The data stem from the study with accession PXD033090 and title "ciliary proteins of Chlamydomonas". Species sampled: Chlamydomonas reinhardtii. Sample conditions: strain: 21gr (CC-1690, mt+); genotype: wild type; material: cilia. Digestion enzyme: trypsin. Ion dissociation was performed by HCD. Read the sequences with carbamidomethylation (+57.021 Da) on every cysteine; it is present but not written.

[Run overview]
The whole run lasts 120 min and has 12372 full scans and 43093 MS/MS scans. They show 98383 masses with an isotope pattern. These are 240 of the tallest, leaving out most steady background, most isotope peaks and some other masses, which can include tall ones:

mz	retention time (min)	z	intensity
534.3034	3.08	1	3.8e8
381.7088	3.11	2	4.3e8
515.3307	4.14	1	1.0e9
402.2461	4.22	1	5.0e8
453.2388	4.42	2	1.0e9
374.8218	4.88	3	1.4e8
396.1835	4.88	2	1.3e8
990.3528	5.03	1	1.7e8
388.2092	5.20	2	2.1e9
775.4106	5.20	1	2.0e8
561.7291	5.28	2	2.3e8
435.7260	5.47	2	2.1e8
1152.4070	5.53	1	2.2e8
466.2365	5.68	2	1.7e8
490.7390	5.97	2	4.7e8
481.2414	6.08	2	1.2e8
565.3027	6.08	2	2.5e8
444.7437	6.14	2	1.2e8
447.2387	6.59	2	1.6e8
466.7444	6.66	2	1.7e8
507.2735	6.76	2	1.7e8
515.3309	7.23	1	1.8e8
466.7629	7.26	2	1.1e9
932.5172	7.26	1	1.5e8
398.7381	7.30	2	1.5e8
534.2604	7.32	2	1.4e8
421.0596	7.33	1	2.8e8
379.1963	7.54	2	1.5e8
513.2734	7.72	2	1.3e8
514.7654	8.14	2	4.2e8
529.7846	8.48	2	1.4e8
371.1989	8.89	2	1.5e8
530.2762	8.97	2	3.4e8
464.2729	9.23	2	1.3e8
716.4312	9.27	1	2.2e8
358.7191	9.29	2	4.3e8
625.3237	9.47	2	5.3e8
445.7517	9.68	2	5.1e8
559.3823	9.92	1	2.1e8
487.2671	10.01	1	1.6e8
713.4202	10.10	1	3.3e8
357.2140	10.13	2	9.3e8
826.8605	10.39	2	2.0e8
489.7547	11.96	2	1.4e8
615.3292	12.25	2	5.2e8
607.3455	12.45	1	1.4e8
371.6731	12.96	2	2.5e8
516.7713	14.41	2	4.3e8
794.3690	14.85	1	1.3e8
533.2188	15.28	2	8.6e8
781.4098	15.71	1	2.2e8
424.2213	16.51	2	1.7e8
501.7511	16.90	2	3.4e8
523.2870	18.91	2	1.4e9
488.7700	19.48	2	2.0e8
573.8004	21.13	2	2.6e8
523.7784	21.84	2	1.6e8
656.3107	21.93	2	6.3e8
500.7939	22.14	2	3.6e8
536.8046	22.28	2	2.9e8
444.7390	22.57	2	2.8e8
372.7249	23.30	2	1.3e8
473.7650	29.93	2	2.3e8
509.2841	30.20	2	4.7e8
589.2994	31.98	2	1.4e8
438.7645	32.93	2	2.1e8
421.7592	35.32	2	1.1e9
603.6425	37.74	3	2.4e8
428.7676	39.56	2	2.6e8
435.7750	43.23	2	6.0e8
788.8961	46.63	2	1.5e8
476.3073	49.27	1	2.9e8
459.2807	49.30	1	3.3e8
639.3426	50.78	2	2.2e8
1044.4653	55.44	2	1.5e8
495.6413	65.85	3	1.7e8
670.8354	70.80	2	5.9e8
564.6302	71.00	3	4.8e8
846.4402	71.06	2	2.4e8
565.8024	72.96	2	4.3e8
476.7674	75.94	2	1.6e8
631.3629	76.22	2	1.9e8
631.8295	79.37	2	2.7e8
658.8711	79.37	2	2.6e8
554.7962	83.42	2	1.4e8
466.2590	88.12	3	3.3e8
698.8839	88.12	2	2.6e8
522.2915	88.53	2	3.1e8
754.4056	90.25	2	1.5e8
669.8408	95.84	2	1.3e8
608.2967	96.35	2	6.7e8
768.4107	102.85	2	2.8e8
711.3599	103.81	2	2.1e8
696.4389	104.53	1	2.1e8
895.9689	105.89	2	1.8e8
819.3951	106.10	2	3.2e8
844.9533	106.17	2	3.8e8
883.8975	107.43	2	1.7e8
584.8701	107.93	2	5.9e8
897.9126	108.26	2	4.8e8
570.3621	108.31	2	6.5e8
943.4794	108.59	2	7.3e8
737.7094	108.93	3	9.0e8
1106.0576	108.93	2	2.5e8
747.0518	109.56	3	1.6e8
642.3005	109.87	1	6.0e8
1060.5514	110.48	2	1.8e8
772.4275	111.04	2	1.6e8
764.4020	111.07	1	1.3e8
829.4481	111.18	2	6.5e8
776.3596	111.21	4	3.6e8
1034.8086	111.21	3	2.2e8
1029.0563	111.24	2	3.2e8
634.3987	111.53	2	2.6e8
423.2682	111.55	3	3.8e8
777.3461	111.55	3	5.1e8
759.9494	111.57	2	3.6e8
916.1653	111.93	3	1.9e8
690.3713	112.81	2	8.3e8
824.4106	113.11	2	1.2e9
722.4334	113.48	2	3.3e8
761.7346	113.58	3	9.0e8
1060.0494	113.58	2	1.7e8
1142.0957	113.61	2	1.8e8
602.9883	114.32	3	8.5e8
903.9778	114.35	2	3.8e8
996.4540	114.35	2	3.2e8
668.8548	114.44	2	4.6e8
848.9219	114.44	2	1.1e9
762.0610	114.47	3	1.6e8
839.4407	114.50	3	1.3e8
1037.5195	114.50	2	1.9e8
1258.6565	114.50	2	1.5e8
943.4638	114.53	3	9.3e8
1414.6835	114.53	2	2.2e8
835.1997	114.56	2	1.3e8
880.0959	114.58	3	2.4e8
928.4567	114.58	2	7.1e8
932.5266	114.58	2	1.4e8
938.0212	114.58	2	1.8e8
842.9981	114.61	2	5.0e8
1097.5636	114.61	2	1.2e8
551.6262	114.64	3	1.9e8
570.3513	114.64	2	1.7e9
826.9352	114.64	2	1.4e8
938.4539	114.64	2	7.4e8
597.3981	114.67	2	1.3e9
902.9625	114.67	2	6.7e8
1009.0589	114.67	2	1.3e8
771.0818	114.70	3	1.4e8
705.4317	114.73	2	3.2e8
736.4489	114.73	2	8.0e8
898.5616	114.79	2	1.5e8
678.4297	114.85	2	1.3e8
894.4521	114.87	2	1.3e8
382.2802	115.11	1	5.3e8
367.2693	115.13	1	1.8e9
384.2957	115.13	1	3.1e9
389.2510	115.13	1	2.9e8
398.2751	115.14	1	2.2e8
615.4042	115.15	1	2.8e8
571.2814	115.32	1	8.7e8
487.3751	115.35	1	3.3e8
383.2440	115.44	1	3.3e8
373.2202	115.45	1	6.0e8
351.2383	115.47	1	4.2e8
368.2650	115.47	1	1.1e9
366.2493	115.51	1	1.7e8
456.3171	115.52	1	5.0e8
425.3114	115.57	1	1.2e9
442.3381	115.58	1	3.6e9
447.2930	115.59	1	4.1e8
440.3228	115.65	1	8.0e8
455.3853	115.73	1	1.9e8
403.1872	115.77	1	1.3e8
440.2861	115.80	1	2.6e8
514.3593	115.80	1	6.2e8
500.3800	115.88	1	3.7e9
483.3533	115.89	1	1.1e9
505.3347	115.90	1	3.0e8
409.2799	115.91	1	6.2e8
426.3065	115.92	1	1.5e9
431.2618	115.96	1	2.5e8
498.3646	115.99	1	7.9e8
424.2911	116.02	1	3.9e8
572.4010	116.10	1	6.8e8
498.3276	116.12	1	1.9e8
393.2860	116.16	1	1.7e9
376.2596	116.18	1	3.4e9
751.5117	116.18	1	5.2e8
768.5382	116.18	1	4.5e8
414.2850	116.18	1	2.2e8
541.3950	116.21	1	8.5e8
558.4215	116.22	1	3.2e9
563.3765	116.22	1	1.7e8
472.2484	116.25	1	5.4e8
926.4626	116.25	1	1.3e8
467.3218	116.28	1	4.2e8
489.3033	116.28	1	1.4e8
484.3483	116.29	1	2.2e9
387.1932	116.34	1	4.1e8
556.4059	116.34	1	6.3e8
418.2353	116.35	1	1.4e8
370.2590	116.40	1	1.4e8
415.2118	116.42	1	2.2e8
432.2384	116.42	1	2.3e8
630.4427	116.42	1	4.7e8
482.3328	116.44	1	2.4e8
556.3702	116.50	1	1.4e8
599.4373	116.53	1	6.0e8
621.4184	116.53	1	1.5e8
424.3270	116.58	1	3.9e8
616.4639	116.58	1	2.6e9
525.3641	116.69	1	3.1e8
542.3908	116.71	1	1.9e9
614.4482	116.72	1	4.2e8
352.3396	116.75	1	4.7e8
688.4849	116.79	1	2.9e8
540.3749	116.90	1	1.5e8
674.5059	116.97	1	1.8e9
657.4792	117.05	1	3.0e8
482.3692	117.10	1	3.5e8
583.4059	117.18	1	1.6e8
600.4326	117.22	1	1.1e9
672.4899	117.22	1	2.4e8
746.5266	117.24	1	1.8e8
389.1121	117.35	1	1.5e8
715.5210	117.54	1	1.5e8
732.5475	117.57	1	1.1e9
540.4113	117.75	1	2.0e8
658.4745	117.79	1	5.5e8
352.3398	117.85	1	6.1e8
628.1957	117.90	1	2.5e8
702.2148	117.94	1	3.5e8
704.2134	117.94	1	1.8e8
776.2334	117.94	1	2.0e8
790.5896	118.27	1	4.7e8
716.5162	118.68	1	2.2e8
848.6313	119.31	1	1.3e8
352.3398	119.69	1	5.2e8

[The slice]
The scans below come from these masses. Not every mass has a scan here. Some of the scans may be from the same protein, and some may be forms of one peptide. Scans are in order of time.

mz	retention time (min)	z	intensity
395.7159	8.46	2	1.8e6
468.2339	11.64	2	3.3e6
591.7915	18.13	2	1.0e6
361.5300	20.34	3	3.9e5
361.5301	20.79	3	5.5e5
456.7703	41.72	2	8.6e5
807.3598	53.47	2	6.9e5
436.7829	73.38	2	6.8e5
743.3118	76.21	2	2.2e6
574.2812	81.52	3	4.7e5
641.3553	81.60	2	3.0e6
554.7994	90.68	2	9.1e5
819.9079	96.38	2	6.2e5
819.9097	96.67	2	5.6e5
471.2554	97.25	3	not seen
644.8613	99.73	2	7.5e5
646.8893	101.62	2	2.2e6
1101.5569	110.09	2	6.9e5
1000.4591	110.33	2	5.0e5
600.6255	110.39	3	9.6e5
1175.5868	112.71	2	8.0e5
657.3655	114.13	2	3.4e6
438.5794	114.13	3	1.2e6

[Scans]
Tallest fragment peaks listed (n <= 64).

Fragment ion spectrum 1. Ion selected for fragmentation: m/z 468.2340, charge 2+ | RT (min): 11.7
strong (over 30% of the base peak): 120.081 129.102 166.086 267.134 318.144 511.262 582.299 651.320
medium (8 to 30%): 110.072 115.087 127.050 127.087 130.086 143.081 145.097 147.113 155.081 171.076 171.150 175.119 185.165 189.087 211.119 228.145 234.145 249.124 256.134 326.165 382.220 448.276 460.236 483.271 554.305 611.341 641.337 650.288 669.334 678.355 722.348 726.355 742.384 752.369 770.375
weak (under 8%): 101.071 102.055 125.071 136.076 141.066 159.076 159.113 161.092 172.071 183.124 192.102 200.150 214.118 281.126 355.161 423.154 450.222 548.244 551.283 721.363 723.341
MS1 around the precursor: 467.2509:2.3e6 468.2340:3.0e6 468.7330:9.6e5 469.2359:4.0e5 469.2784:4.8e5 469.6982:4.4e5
Putative peptide: RAPGEASTF (99%)
Source protein: Uncharacterized protein (CHLRE_16g657650v5, A8J8I8)
Fragment ions: 102.06 = imm(E); 120.08 = imm(F); 127.09 = internal-PG-CO; 141.07 = internal-AS-H2O; 155.08 = internal-PG; 159.08 = internal-AS; 161.09 = internal-ST-CO; 166.09 = y1; 171.08 = internal-ST-H2O; 189.09 = internal-ST; 200.15 = a2; 211.12 = b2-NH3; 228.15 = b2; 249.12 = y2-H2O; 256.13 = b5^2; 267.13 = y2; 326.17 = b7-H2O^2; 355.16 = internal-APGE; 382.22 = b4; 511.26 = b5; 554.31 = a6; 582.30 = b6; 641.34 = a7; 651.32 = b7-H2O; 669.33 = b7; 742.38 = a8; 752.37 = b8-H2O; 770.38 = b8

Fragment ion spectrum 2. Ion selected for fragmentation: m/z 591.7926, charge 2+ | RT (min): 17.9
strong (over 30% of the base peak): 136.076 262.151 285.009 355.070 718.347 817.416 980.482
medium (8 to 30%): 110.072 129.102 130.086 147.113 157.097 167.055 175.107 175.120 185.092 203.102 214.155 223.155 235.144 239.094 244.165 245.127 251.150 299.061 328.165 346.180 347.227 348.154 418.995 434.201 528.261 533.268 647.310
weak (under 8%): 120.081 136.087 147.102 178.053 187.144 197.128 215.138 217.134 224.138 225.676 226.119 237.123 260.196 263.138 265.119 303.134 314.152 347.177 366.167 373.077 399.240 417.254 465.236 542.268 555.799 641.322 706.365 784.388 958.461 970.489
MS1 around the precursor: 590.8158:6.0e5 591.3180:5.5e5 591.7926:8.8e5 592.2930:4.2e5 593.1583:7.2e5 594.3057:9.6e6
Putative peptide: TTYVANVGDSR (99%)
Source protein: protein-serine/threonine phosphatase (CHLRE_10g443550v5, A0A2K3DAN5)
Fragment ions: 129.10 = internal-VG-CO; 136.08 = imm(Y); 157.10 = internal-VG; 175.11 = a2; 175.12 = y1; 185.09 = b2-H2O; 203.10 = b2; 235.14 = internal-YV-CO; 237.12 = internal-TY-CO; 245.13 = y2-NH3; 262.15 = y2; 263.14 = internal-YV; 265.12 = internal-TY; 348.15 = b3-H2O; 366.17 = b3; 434.20 = y4; 465.24 = b4; 533.27 = y5; 647.31 = y6; 718.35 = y7; 817.42 = y8; 980.48 = y9

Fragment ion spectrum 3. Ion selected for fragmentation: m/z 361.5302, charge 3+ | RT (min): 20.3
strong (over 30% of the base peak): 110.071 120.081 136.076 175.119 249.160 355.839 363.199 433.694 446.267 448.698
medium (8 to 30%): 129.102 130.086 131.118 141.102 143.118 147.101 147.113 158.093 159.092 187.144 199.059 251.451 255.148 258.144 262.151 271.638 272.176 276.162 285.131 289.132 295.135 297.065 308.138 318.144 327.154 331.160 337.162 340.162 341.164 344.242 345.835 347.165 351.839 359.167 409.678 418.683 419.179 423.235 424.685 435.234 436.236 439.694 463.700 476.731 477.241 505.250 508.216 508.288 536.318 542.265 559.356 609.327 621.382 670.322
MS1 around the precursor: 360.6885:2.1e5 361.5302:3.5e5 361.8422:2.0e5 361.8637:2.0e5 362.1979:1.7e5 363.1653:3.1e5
Putative peptide: LWLQHETR (90%)
Source protein: protein-serine/threonine phosphatase (CHLRE_10g443550v5, A0A2K3DAN5)
Fragment ions: 110.07 = imm(H); 158.09 = y1-NH3; 159.09 = imm(W); 175.12 = y1; 271.64 = y4^2; 272.18 = a2; 276.16 = y2; 327.15 = y5-NH3^2; 476.73 = y7-NH3^2; 542.27 = y4; 670.32 = y5

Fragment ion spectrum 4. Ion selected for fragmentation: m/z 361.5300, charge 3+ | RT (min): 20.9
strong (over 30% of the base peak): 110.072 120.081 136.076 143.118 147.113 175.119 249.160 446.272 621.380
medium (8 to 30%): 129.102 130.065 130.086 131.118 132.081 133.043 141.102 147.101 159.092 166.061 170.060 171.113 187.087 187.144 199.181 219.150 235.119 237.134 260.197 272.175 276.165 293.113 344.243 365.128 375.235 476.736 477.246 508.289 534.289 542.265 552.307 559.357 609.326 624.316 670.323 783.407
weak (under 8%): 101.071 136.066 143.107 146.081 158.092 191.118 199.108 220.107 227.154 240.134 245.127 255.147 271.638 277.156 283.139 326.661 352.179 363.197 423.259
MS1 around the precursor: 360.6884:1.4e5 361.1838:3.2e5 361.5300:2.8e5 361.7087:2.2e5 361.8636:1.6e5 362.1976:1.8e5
The same precursor as scan 3. The peaks in common include that scan's y1, y2, y4, y4^2 and y5.
Putative peptide: LWLQHETR (98%)
Source protein: protein-serine/threonine phosphatase (CHLRE_10g443550v5, A0A2K3DAN5)
Fragment ions: 101.07 = imm(Q); 110.07 = imm(H); 158.09 = y1-NH3; 159.09 = imm(W); 175.12 = y1; 271.64 = y4^2; 272.18 = a2; 276.17 = y2; 326.66 = y5-H2O^2; 476.74 = y7-NH3^2; 542.27 = y4; 670.32 = y5; 783.41 = y6

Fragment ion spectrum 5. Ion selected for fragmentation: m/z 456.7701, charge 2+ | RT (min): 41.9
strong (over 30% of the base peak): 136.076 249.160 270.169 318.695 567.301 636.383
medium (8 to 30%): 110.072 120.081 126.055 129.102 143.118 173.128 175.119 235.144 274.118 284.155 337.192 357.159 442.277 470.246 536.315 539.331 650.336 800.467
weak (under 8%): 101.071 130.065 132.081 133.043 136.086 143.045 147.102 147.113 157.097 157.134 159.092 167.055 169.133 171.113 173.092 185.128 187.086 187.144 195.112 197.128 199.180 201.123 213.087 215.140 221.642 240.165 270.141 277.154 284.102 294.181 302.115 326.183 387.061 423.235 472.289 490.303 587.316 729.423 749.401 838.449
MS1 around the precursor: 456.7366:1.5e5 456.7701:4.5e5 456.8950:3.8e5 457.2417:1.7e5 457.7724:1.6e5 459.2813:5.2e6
Putative peptide: YLPPPGIR (50%); something else (50%)
Source protein: protein-serine/threonine phosphatase (CHLRE_10g443550v5, A0A2K3DAN5), if the peptide is right
Fragment ions: 136.08 = imm(Y); 143.12 = internal-GI-CO; 171.11 = internal-GI; 175.12 = y1; 195.11 = internal-PP; 221.64 = y4^2; 249.16 = a2; 270.17 = y5^2; 277.15 = b2; 318.70 = y6^2; 442.28 = y4; 539.33 = y5; 636.38 = y6

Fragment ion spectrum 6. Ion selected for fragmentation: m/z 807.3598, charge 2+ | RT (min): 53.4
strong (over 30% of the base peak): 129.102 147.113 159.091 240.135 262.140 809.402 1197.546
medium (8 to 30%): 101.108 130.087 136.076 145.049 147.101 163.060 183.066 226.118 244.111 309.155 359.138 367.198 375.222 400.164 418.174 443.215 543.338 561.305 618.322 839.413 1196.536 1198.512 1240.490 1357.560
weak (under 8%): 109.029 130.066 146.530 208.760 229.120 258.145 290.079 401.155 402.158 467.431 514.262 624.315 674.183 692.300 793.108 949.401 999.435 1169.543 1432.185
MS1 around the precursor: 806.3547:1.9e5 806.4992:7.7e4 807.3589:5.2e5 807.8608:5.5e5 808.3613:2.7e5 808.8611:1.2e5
Putative peptide: KECPTCGYGWLDK (99%)
Source protein: Uncharacterized protein (CHLRE_16g657650v5, A8J8I8)
Fragment ions: 101.11 = a1; 129.10 = y1-H2O; 130.09 = y1-NH3; 136.08 = imm(Y); 147.11 = y1; 159.09 = imm(W); 240.14 = b2-H2O; 258.15 = b2; 262.14 = y2; 359.14 = internal-CPT; 375.22 = y3; 400.16 = b3-H2O; 418.17 = b3; 561.31 = y4; 618.32 = y5; 1196.54 = y10

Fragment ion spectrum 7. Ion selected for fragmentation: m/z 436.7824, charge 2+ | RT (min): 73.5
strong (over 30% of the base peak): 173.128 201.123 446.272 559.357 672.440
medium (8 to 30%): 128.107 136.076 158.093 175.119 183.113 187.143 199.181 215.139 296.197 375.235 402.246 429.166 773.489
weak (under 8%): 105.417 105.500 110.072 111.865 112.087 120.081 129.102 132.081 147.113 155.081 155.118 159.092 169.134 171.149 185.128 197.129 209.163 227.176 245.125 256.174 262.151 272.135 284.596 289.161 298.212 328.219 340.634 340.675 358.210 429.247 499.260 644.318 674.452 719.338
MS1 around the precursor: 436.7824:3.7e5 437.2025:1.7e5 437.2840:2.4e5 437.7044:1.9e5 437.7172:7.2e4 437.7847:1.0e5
Putative peptide: VTLLAISR (99%)
Source protein: protein-serine/threonine phosphatase (CHLRE_10g443550v5, A0A2K3DAN5)
Fragment ions: 112.09 = imm(R-NH3); 158.09 = y1-NH3; 173.13 = a2; 175.12 = y1; 183.11 = b2-H2O; 185.13 = internal-LA; 187.14 = internal-TL-CO; 197.13 = internal-TL-H2O; 199.18 = internal-LL-CO; 201.12 = b2; 215.14 = internal-TL; 227.18 = internal-LL; 245.13 = y2-NH3; 262.15 = y2; 296.20 = b3-H2O; 298.21 = internal-LLA; 358.21 = y3-NH3; 375.24 = y3; 429.25 = y4-NH3; 446.27 = y4; 559.36 = y5; 672.44 = y6; 773.49 = y7

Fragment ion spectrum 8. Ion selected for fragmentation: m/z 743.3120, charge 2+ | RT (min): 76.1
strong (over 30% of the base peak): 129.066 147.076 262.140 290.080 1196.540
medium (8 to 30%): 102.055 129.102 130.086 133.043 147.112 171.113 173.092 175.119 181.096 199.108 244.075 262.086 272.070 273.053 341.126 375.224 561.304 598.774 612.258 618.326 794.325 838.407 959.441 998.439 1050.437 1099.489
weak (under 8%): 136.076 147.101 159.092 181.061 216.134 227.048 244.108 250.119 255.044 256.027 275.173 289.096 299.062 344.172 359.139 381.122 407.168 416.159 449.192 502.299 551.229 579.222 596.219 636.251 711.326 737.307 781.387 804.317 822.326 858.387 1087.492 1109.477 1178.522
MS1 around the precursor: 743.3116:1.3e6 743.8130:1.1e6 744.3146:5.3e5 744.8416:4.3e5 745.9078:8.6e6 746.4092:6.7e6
Against scan 6, this peptide measures about 128.10 Da lighter. The peaks in common include scan 6's y1, y2, y3, y4, y5 and y10. Shifted by that mass: scan 6's b3 to 290.08 (b2 here).
Putative peptide: ECPTCGYGWLDK (99%)
Source protein: Uncharacterized protein (CHLRE_16g657650v5, A8J8I8)
Fragment ions: 102.06 = a1; 129.10 = y1-H2O; 130.09 = y1-NH3; 133.04 = imm(C(cam)); 136.08 = imm(Y); 147.11 = y1; 159.09 = imm(W); 171.11 = internal-PT-CO; 181.10 = internal-PT-H2O; 199.11 = internal-PT; 244.11 = internal-GW; 262.09 = a2; 262.14 = y2; 272.07 = b2-H2O; 290.08 = b2; 359.14 = a3; 375.22 = y3; 381.12 = internal-CGY; 407.17 = internal-YGW; 416.16 = internal-PTCG; 561.30 = y4; 579.22 = internal-PTCGY; 598.77 = y10^2; 618.33 = y5; 781.39 = y6; 838.41 = y7; 998.44 = y8; 1099.49 = y9; 1178.52 = y10-H2O; 1196.54 = y10

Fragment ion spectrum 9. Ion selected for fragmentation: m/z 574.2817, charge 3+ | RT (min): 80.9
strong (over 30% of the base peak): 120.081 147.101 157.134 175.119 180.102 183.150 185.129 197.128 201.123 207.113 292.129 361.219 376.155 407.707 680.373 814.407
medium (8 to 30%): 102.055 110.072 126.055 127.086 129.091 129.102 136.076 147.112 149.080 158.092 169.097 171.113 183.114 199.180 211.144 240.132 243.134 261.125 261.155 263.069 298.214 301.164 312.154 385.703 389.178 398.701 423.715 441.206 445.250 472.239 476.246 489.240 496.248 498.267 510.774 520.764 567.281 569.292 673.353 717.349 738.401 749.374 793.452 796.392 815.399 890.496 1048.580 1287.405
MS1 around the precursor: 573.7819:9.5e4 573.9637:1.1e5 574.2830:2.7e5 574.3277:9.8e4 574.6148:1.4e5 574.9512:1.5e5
Putative peptide: none found

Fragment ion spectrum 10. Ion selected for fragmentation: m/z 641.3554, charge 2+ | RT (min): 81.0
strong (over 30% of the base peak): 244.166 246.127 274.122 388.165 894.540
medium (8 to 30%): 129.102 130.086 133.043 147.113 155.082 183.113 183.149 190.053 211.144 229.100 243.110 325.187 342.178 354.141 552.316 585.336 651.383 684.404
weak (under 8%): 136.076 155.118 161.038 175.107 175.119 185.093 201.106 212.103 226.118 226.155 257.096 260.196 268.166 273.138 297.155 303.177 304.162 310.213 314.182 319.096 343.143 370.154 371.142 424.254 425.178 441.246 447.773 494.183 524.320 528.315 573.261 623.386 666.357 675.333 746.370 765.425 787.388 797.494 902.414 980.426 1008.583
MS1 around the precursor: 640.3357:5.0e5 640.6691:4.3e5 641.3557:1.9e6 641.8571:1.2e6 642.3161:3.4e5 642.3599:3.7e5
Putative peptide: CLNPLVGGGAVPK (99%)
Source protein: Uncharacterized protein (CHLRE_16g657650v5, A8J8I8)
Fragment ions: 129.10 = y1-H2O; 130.09 = y1-NH3; 133.04 = a1; 147.11 = y1; 183.15 = internal-PL-CO; 211.14 = internal-PL; 212.10 = internal-NP; 226.16 = y2-H2O; 243.11 = internal-GGGA; 244.17 = y2; 246.13 = a2; 268.17 = internal-AVP; 274.12 = b2; 310.21 = internal-PLV; 325.19 = internal-LNP; 370.15 = b3-H2O; 371.14 = b3-NH3; 388.17 = b3; 424.25 = internal-NPLV; 447.77 = y10^2; 528.32 = y6; 585.34 = y7; 684.40 = y8; 797.49 = y9; 894.54 = y10; 1008.58 = y11

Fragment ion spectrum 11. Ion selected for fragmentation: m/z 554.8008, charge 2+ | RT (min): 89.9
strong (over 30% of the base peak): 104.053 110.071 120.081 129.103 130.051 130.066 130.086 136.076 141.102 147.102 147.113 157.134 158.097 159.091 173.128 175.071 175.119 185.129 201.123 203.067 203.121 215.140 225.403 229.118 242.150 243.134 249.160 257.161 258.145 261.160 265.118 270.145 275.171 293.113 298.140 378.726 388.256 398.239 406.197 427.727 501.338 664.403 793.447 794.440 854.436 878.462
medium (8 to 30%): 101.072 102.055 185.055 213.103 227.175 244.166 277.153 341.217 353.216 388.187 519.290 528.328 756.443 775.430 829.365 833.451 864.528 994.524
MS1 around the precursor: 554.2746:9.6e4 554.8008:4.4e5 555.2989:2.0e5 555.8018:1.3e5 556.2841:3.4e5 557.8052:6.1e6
Putative peptide: DSIEYLLQK (99%)
Source protein: Uncharacterized protein (CHLRE_02g105300v5, A8I471)
Fragment ions: 101.07 = imm(Q); 102.06 = imm(E); 129.10 = y1-H2O; 130.09 = y1-NH3; 136.08 = imm(Y); 147.11 = y1; 175.07 = a2; 185.06 = b2-H2O; 203.07 = b2; 257.16 = y2-H2O; 258.15 = y2-NH3; 275.17 = y2; 298.14 = b3-H2O; 388.19 = internal-IEY-H2O; 388.26 = y3; 406.20 = internal-IEY; 501.34 = y4; 664.40 = y5; 775.43 = y6-H2O; 793.45 = y6

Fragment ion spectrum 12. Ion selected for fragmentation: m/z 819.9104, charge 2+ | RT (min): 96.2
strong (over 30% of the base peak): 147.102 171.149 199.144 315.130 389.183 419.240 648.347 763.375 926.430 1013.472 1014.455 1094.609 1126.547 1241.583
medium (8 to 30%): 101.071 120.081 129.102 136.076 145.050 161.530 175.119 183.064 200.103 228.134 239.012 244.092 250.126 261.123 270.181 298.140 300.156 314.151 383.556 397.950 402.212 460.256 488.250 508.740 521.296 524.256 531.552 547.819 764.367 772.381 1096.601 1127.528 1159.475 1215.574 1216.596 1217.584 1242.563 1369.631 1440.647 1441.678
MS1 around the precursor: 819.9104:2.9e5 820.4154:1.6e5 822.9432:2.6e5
Putative peptide: VVAQDLSYDQTPFR (99%)
Source protein: protein-serine/threonine phosphatase (CHLRE_10g443550v5, A0A2K3DAN5)
Fragment ions: 101.07 = imm(Q); 120.08 = imm(F); 136.08 = imm(Y); 171.15 = a2; 175.12 = y1; 199.14 = b2; 200.10 = internal-AQ; 244.09 = internal-QD; 270.18 = b3; 315.13 = internal-AQD; 402.21 = y3-NH3; 419.24 = y3; 648.35 = y5; 763.38 = y6; 926.43 = y7; 1013.47 = y8; 1126.55 = y9; 1241.58 = y10; 1369.63 = y11

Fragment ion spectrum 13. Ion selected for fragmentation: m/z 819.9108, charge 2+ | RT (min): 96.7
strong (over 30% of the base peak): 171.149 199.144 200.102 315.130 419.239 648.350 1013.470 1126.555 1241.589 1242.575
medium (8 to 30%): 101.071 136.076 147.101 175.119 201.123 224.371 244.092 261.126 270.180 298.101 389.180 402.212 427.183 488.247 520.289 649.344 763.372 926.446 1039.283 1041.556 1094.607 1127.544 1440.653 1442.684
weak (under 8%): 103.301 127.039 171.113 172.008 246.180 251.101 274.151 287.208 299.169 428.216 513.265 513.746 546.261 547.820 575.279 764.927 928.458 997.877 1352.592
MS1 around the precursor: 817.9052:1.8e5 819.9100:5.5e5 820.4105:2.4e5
Same precursor as scan 12. Shared peaks include scan 12's y1, y3, y5, y6, y7, y8, y9 and y10.
Putative peptide: VVAQDLSYDQTPFR (99%)
Source protein: protein-serine/threonine phosphatase (CHLRE_10g443550v5, A0A2K3DAN5)
Fragment ions: 101.07 = imm(Q); 136.08 = imm(Y); 171.11 = internal-VA; 171.15 = a2; 175.12 = y1; 199.14 = b2; 200.10 = internal-AQ; 201.12 = internal-LS; 244.09 = internal-QD; 251.10 = internal-SY; 270.18 = b3; 299.17 = internal-VAQ; 315.13 = internal-AQD; 402.21 = y3-NH3; 419.24 = y3; 428.22 = internal-AQDL; 513.27 = b5; 520.29 = y4; 648.35 = y5; 763.37 = y6; 926.45 = y7; 1013.47 = y8; 1126.56 = y9; 1241.59 = y10; 1352.59 = y11-NH3; 1440.65 = y12

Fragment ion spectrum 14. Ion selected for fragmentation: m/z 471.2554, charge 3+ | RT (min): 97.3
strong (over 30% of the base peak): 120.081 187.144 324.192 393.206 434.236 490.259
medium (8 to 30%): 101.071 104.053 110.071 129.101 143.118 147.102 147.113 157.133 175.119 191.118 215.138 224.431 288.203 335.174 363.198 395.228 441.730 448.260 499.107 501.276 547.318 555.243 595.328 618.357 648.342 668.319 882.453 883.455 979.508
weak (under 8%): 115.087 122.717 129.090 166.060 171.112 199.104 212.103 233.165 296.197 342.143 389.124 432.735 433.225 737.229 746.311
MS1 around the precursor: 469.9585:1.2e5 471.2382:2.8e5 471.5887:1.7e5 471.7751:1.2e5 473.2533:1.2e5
Putative peptide: TLAFPPHFSPAAR (99%)
Source protein: protein-serine/threonine phosphatase (CHLRE_10g443550v5, A0A2K3DAN5)
Fragment ions: 110.07 = imm(H); 120.08 = imm(F); 175.12 = y1; 187.14 = a2; 215.14 = b2; 393.21 = y7^2; 441.73 = y8^2; 490.26 = y9^2; 501.28 = y5; 648.34 = y6; 882.45 = y8; 979.51 = y9

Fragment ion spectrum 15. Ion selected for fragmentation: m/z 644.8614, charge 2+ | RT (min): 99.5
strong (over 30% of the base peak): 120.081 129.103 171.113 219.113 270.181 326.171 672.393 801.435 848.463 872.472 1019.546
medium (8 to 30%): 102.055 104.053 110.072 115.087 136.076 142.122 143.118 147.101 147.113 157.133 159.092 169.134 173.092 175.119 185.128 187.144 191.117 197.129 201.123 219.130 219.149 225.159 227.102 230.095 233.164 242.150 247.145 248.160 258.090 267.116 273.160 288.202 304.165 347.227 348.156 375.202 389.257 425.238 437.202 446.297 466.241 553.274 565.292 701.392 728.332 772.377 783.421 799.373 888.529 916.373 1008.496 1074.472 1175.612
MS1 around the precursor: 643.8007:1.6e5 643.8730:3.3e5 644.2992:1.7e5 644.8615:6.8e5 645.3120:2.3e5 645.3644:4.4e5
Putative peptide: IGVFAEPEVVTK (99%)
Source protein: protein-serine/threonine phosphatase (CHLRE_10g443550v5, A0A2K3DAN5)
Fragment ions: 102.06 = imm(E); 120.08 = imm(F); 129.10 = y1-H2O; 143.12 = a2; 147.11 = y1; 171.11 = b2; 248.16 = y2; 270.18 = b3; 304.17 = internal-GVF; 326.17 = internal-PEV; 347.23 = y3; 348.16 = internal-FAE; 375.20 = internal-GVFA; 425.24 = internal-PEVV; 446.30 = y4; 672.39 = y6; 783.42 = y7-H2O; 801.44 = y7; 872.47 = y8; 1019.55 = y9

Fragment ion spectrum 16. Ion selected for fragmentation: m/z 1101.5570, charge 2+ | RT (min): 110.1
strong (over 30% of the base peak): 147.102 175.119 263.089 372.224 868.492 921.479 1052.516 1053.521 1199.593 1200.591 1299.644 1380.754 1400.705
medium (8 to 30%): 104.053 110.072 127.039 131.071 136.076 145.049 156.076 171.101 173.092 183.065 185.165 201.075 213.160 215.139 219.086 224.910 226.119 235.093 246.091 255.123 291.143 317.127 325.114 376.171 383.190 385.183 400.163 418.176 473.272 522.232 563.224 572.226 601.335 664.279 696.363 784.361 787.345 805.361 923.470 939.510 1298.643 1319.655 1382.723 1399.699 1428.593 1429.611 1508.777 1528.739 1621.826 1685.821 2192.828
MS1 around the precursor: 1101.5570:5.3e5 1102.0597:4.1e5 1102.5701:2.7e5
Putative peptide: LVSSEGTQTVFMPQSGYTIR with an M+1 precursor (90%); NMATYLGAPATATAPGLGATPGAK (5%)
Source protein: protein-serine/threonine phosphatase (CHLRE_10g443550v5, A0A2K3DAN5)
Fragment ions (top candidate): 104.05 = imm(M); 136.08 = imm(Y); 175.12 = y1; 185.17 = a2; 213.16 = b2; 372.22 = y3-NH3; 696.36 = y6; 921.48 = y8; 1052.52 = y9; 1053.52 = y9 M+1; 1199.59 = y10; 1200.59 = y10 M+1; 1298.64 = y11; 1299.64 = y11 M+1; 1399.70 = y12; 1400.71 = y12 M+1; 1685.82 = y15

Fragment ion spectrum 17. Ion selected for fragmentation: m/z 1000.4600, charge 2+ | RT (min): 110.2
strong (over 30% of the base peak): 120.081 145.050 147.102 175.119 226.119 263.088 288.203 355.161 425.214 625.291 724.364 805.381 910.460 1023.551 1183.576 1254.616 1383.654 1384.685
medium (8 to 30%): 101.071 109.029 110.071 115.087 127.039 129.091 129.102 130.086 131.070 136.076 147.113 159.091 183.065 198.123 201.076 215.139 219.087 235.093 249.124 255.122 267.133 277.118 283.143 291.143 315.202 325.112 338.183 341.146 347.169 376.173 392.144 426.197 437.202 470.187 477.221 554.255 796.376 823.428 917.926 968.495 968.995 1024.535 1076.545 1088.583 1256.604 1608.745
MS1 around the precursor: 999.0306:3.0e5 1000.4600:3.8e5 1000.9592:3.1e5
Putative peptide: FEDPQEACLSVVAESYR (99%)
Source protein: protein-serine/threonine phosphatase (CHLRE_10g443550v5, A0A2K3DAN5)
Fragment ions: 101.07 = imm(Q); 120.08 = imm(F); 136.08 = imm(Y); 175.12 = y1; 198.12 = internal-PQ-CO; 226.12 = internal-PQ; 249.12 = a2; 277.12 = b2; 338.18 = y2; 341.15 = internal-DPQ; 355.16 = internal-PQE; 392.14 = b3; 425.21 = y3; 426.20 = internal-PQEA; 470.19 = internal-EDPQ; 554.26 = y4; 625.29 = y5; 724.36 = y6; 796.38 = y14-NH3^2; 823.43 = y7; 910.46 = y8; 917.93 = y16-H2O^2; 1023.55 = y9; 1183.58 = y10; 1254.62 = y11; 1383.65 = y12

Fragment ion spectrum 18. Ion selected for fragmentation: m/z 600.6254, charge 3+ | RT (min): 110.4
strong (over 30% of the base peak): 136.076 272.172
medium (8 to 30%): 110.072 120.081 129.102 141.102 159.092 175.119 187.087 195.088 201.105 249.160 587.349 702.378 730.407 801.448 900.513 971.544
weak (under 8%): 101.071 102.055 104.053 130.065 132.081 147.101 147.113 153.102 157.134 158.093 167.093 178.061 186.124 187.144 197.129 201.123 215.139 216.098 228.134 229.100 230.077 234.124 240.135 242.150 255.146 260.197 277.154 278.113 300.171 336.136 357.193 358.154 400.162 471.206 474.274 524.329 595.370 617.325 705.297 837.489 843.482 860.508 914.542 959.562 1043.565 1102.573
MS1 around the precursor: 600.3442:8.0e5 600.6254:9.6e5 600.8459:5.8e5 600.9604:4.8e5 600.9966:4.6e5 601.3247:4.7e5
Putative peptide: no peptide assigned

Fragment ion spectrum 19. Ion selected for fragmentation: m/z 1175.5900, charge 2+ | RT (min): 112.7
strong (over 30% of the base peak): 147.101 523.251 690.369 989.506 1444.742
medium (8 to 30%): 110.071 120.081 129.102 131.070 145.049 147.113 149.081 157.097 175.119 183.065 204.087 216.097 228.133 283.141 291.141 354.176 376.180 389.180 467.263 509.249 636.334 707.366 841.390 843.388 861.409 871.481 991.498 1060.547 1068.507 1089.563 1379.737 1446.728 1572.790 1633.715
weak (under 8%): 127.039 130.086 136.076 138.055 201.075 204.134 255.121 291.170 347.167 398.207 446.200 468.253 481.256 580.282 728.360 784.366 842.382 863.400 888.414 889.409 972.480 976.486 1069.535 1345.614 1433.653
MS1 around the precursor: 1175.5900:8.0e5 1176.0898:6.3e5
Putative peptide: GVAFSTNTGAPSSLAPGQAIFNDK (90%)
Source protein: Uncharacterized protein (CHLRE_02g105300v5, A8I471)
Fragment ions: 120.08 = imm(F); 129.10 = a2; 130.09 = y1-NH3; 147.11 = y1; 157.10 = b2; 228.13 = b3; 283.14 = internal-PGQ; 354.18 = internal-APGQ; 376.18 = y3; 467.26 = internal-PGQAI; 523.25 = y4; 636.33 = y5; 707.37 = y6; 888.41 = b10-H2O; 889.41 = b10-NH3; 972.48 = y9-NH3; 989.51 = y9; 1060.55 = y10; 1444.74 = y14; 1572.79 = y16

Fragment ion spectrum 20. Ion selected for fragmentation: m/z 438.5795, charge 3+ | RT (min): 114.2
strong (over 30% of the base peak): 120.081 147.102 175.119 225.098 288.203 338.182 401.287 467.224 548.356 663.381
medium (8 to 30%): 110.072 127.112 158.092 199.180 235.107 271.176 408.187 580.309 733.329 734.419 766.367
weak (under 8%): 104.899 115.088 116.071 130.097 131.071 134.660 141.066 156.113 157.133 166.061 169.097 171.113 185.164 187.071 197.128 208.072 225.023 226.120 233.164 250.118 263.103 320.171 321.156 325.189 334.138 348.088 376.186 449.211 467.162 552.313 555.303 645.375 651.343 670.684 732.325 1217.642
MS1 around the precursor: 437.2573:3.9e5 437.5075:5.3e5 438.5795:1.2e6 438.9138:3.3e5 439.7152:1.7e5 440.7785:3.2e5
Putative peptide: SHIEIADFLLR (99%)
Source protein: Uncharacterized protein (CHLRE_02g105300v5, A8I471)
Fragment ions: 110.07 = imm(H); 120.08 = imm(F); 158.09 = y1-NH3; 175.12 = y1; 187.07 = internal-AD; 225.10 = b2; 235.11 = internal-DF-CO; 263.10 = internal-DF; 271.18 = y2-NH3; 288.20 = y2; 320.17 = b3-H2O; 334.14 = internal-ADF; 338.18 = b3; 376.19 = internal-DFL; 401.29 = y3; 449.21 = b4-H2O; 467.22 = b4; 548.36 = y4; 552.31 = a5; 580.31 = b5; 645.38 = y5-H2O; 651.34 = b6; 663.38 = y5; 734.42 = y6; 766.37 = b7

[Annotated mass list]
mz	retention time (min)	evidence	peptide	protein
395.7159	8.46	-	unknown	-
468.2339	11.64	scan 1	RAPGEASTF	Uncharacterized protein (A8J8I8)
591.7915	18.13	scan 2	TTYVANVGDSR	protein-serine/threonine phosphatase (A0A2K3DAN5)
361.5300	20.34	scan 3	LWLQHETR	protein-serine/threonine phosphatase (A0A2K3DAN5)
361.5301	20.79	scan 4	LWLQHETR	protein-serine/threonine phosphatase (A0A2K3DAN5)
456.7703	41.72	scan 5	YLPPPGIR (uncertain)	protein-serine/threonine phosphatase (A0A2K3DAN5), if the peptide is right
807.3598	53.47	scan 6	KECPTCGYGWLDK	Uncharacterized protein (A8J8I8)
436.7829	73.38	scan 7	VTLLAISR	protein-serine/threonine phosphatase (A0A2K3DAN5)
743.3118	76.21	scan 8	ECPTCGYGWLDK	Uncharacterized protein (A8J8I8)
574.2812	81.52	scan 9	unknown	-
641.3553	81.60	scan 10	CLNPLVGGGAVPK	Uncharacterized protein (A8J8I8)
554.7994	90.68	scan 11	DSIEYLLQK	Uncharacterized protein (A8I471)
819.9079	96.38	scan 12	VVAQDLSYDQTPFR	protein-serine/threonine phosphatase (A0A2K3DAN5)
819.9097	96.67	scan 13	VVAQDLSYDQTPFR	protein-serine/threonine phosphatase (A0A2K3DAN5)
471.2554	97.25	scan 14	TLAFPPHFSPAAR	protein-serine/threonine phosphatase (A0A2K3DAN5)
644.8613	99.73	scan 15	IGVFAEPEVVTK	protein-serine/threonine phosphatase (A0A2K3DAN5)
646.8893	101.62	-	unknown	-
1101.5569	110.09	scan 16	LVSSEGTQTVFMPQSGYTIR with an M+1 precursor	protein-serine/threonine phosphatase (A0A2K3DAN5)
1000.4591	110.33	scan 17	FEDPQEACLSVVAESYR	protein-serine/threonine phosphatase (A0A2K3DAN5)
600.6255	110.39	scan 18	unknown	-
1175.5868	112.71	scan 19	GVAFSTNTGAPSSLAPGQAIFNDK	Uncharacterized protein (A8I471)
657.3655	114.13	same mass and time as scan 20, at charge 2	SHIEIADFLLR	Uncharacterized protein (A8I471)
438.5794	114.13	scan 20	SHIEIADFLLR	Uncharacterized protein (A8I471)

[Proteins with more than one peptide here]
- Scans 1, 6, 8 and 10: 4 peptides of Uncharacterized protein (CHLRE_16g657650v5, A8J8I8). These scans cover residues 9-21 and 30-51 of its 125 residues.
- Scans 2, 3, 4, 7, 12, 13, 14, 15, 16 and 17: 8 peptides of protein-serine/threonine phosphatase (CHLRE_10g443550v5, A0A2K3DAN5). These scans cover residues 51-70, 180-190, 201-214, 282-293, 325-349, 707-714 and 979-991 of its 1072 residues. Scan 5 may belong here too.
- Scans 11, 19 and 20: 3 peptides of Uncharacterized protein (CHLRE_02g105300v5, A8I471). These scans cover residues 6-29, 110-120 and 146-154 of its 191 residues.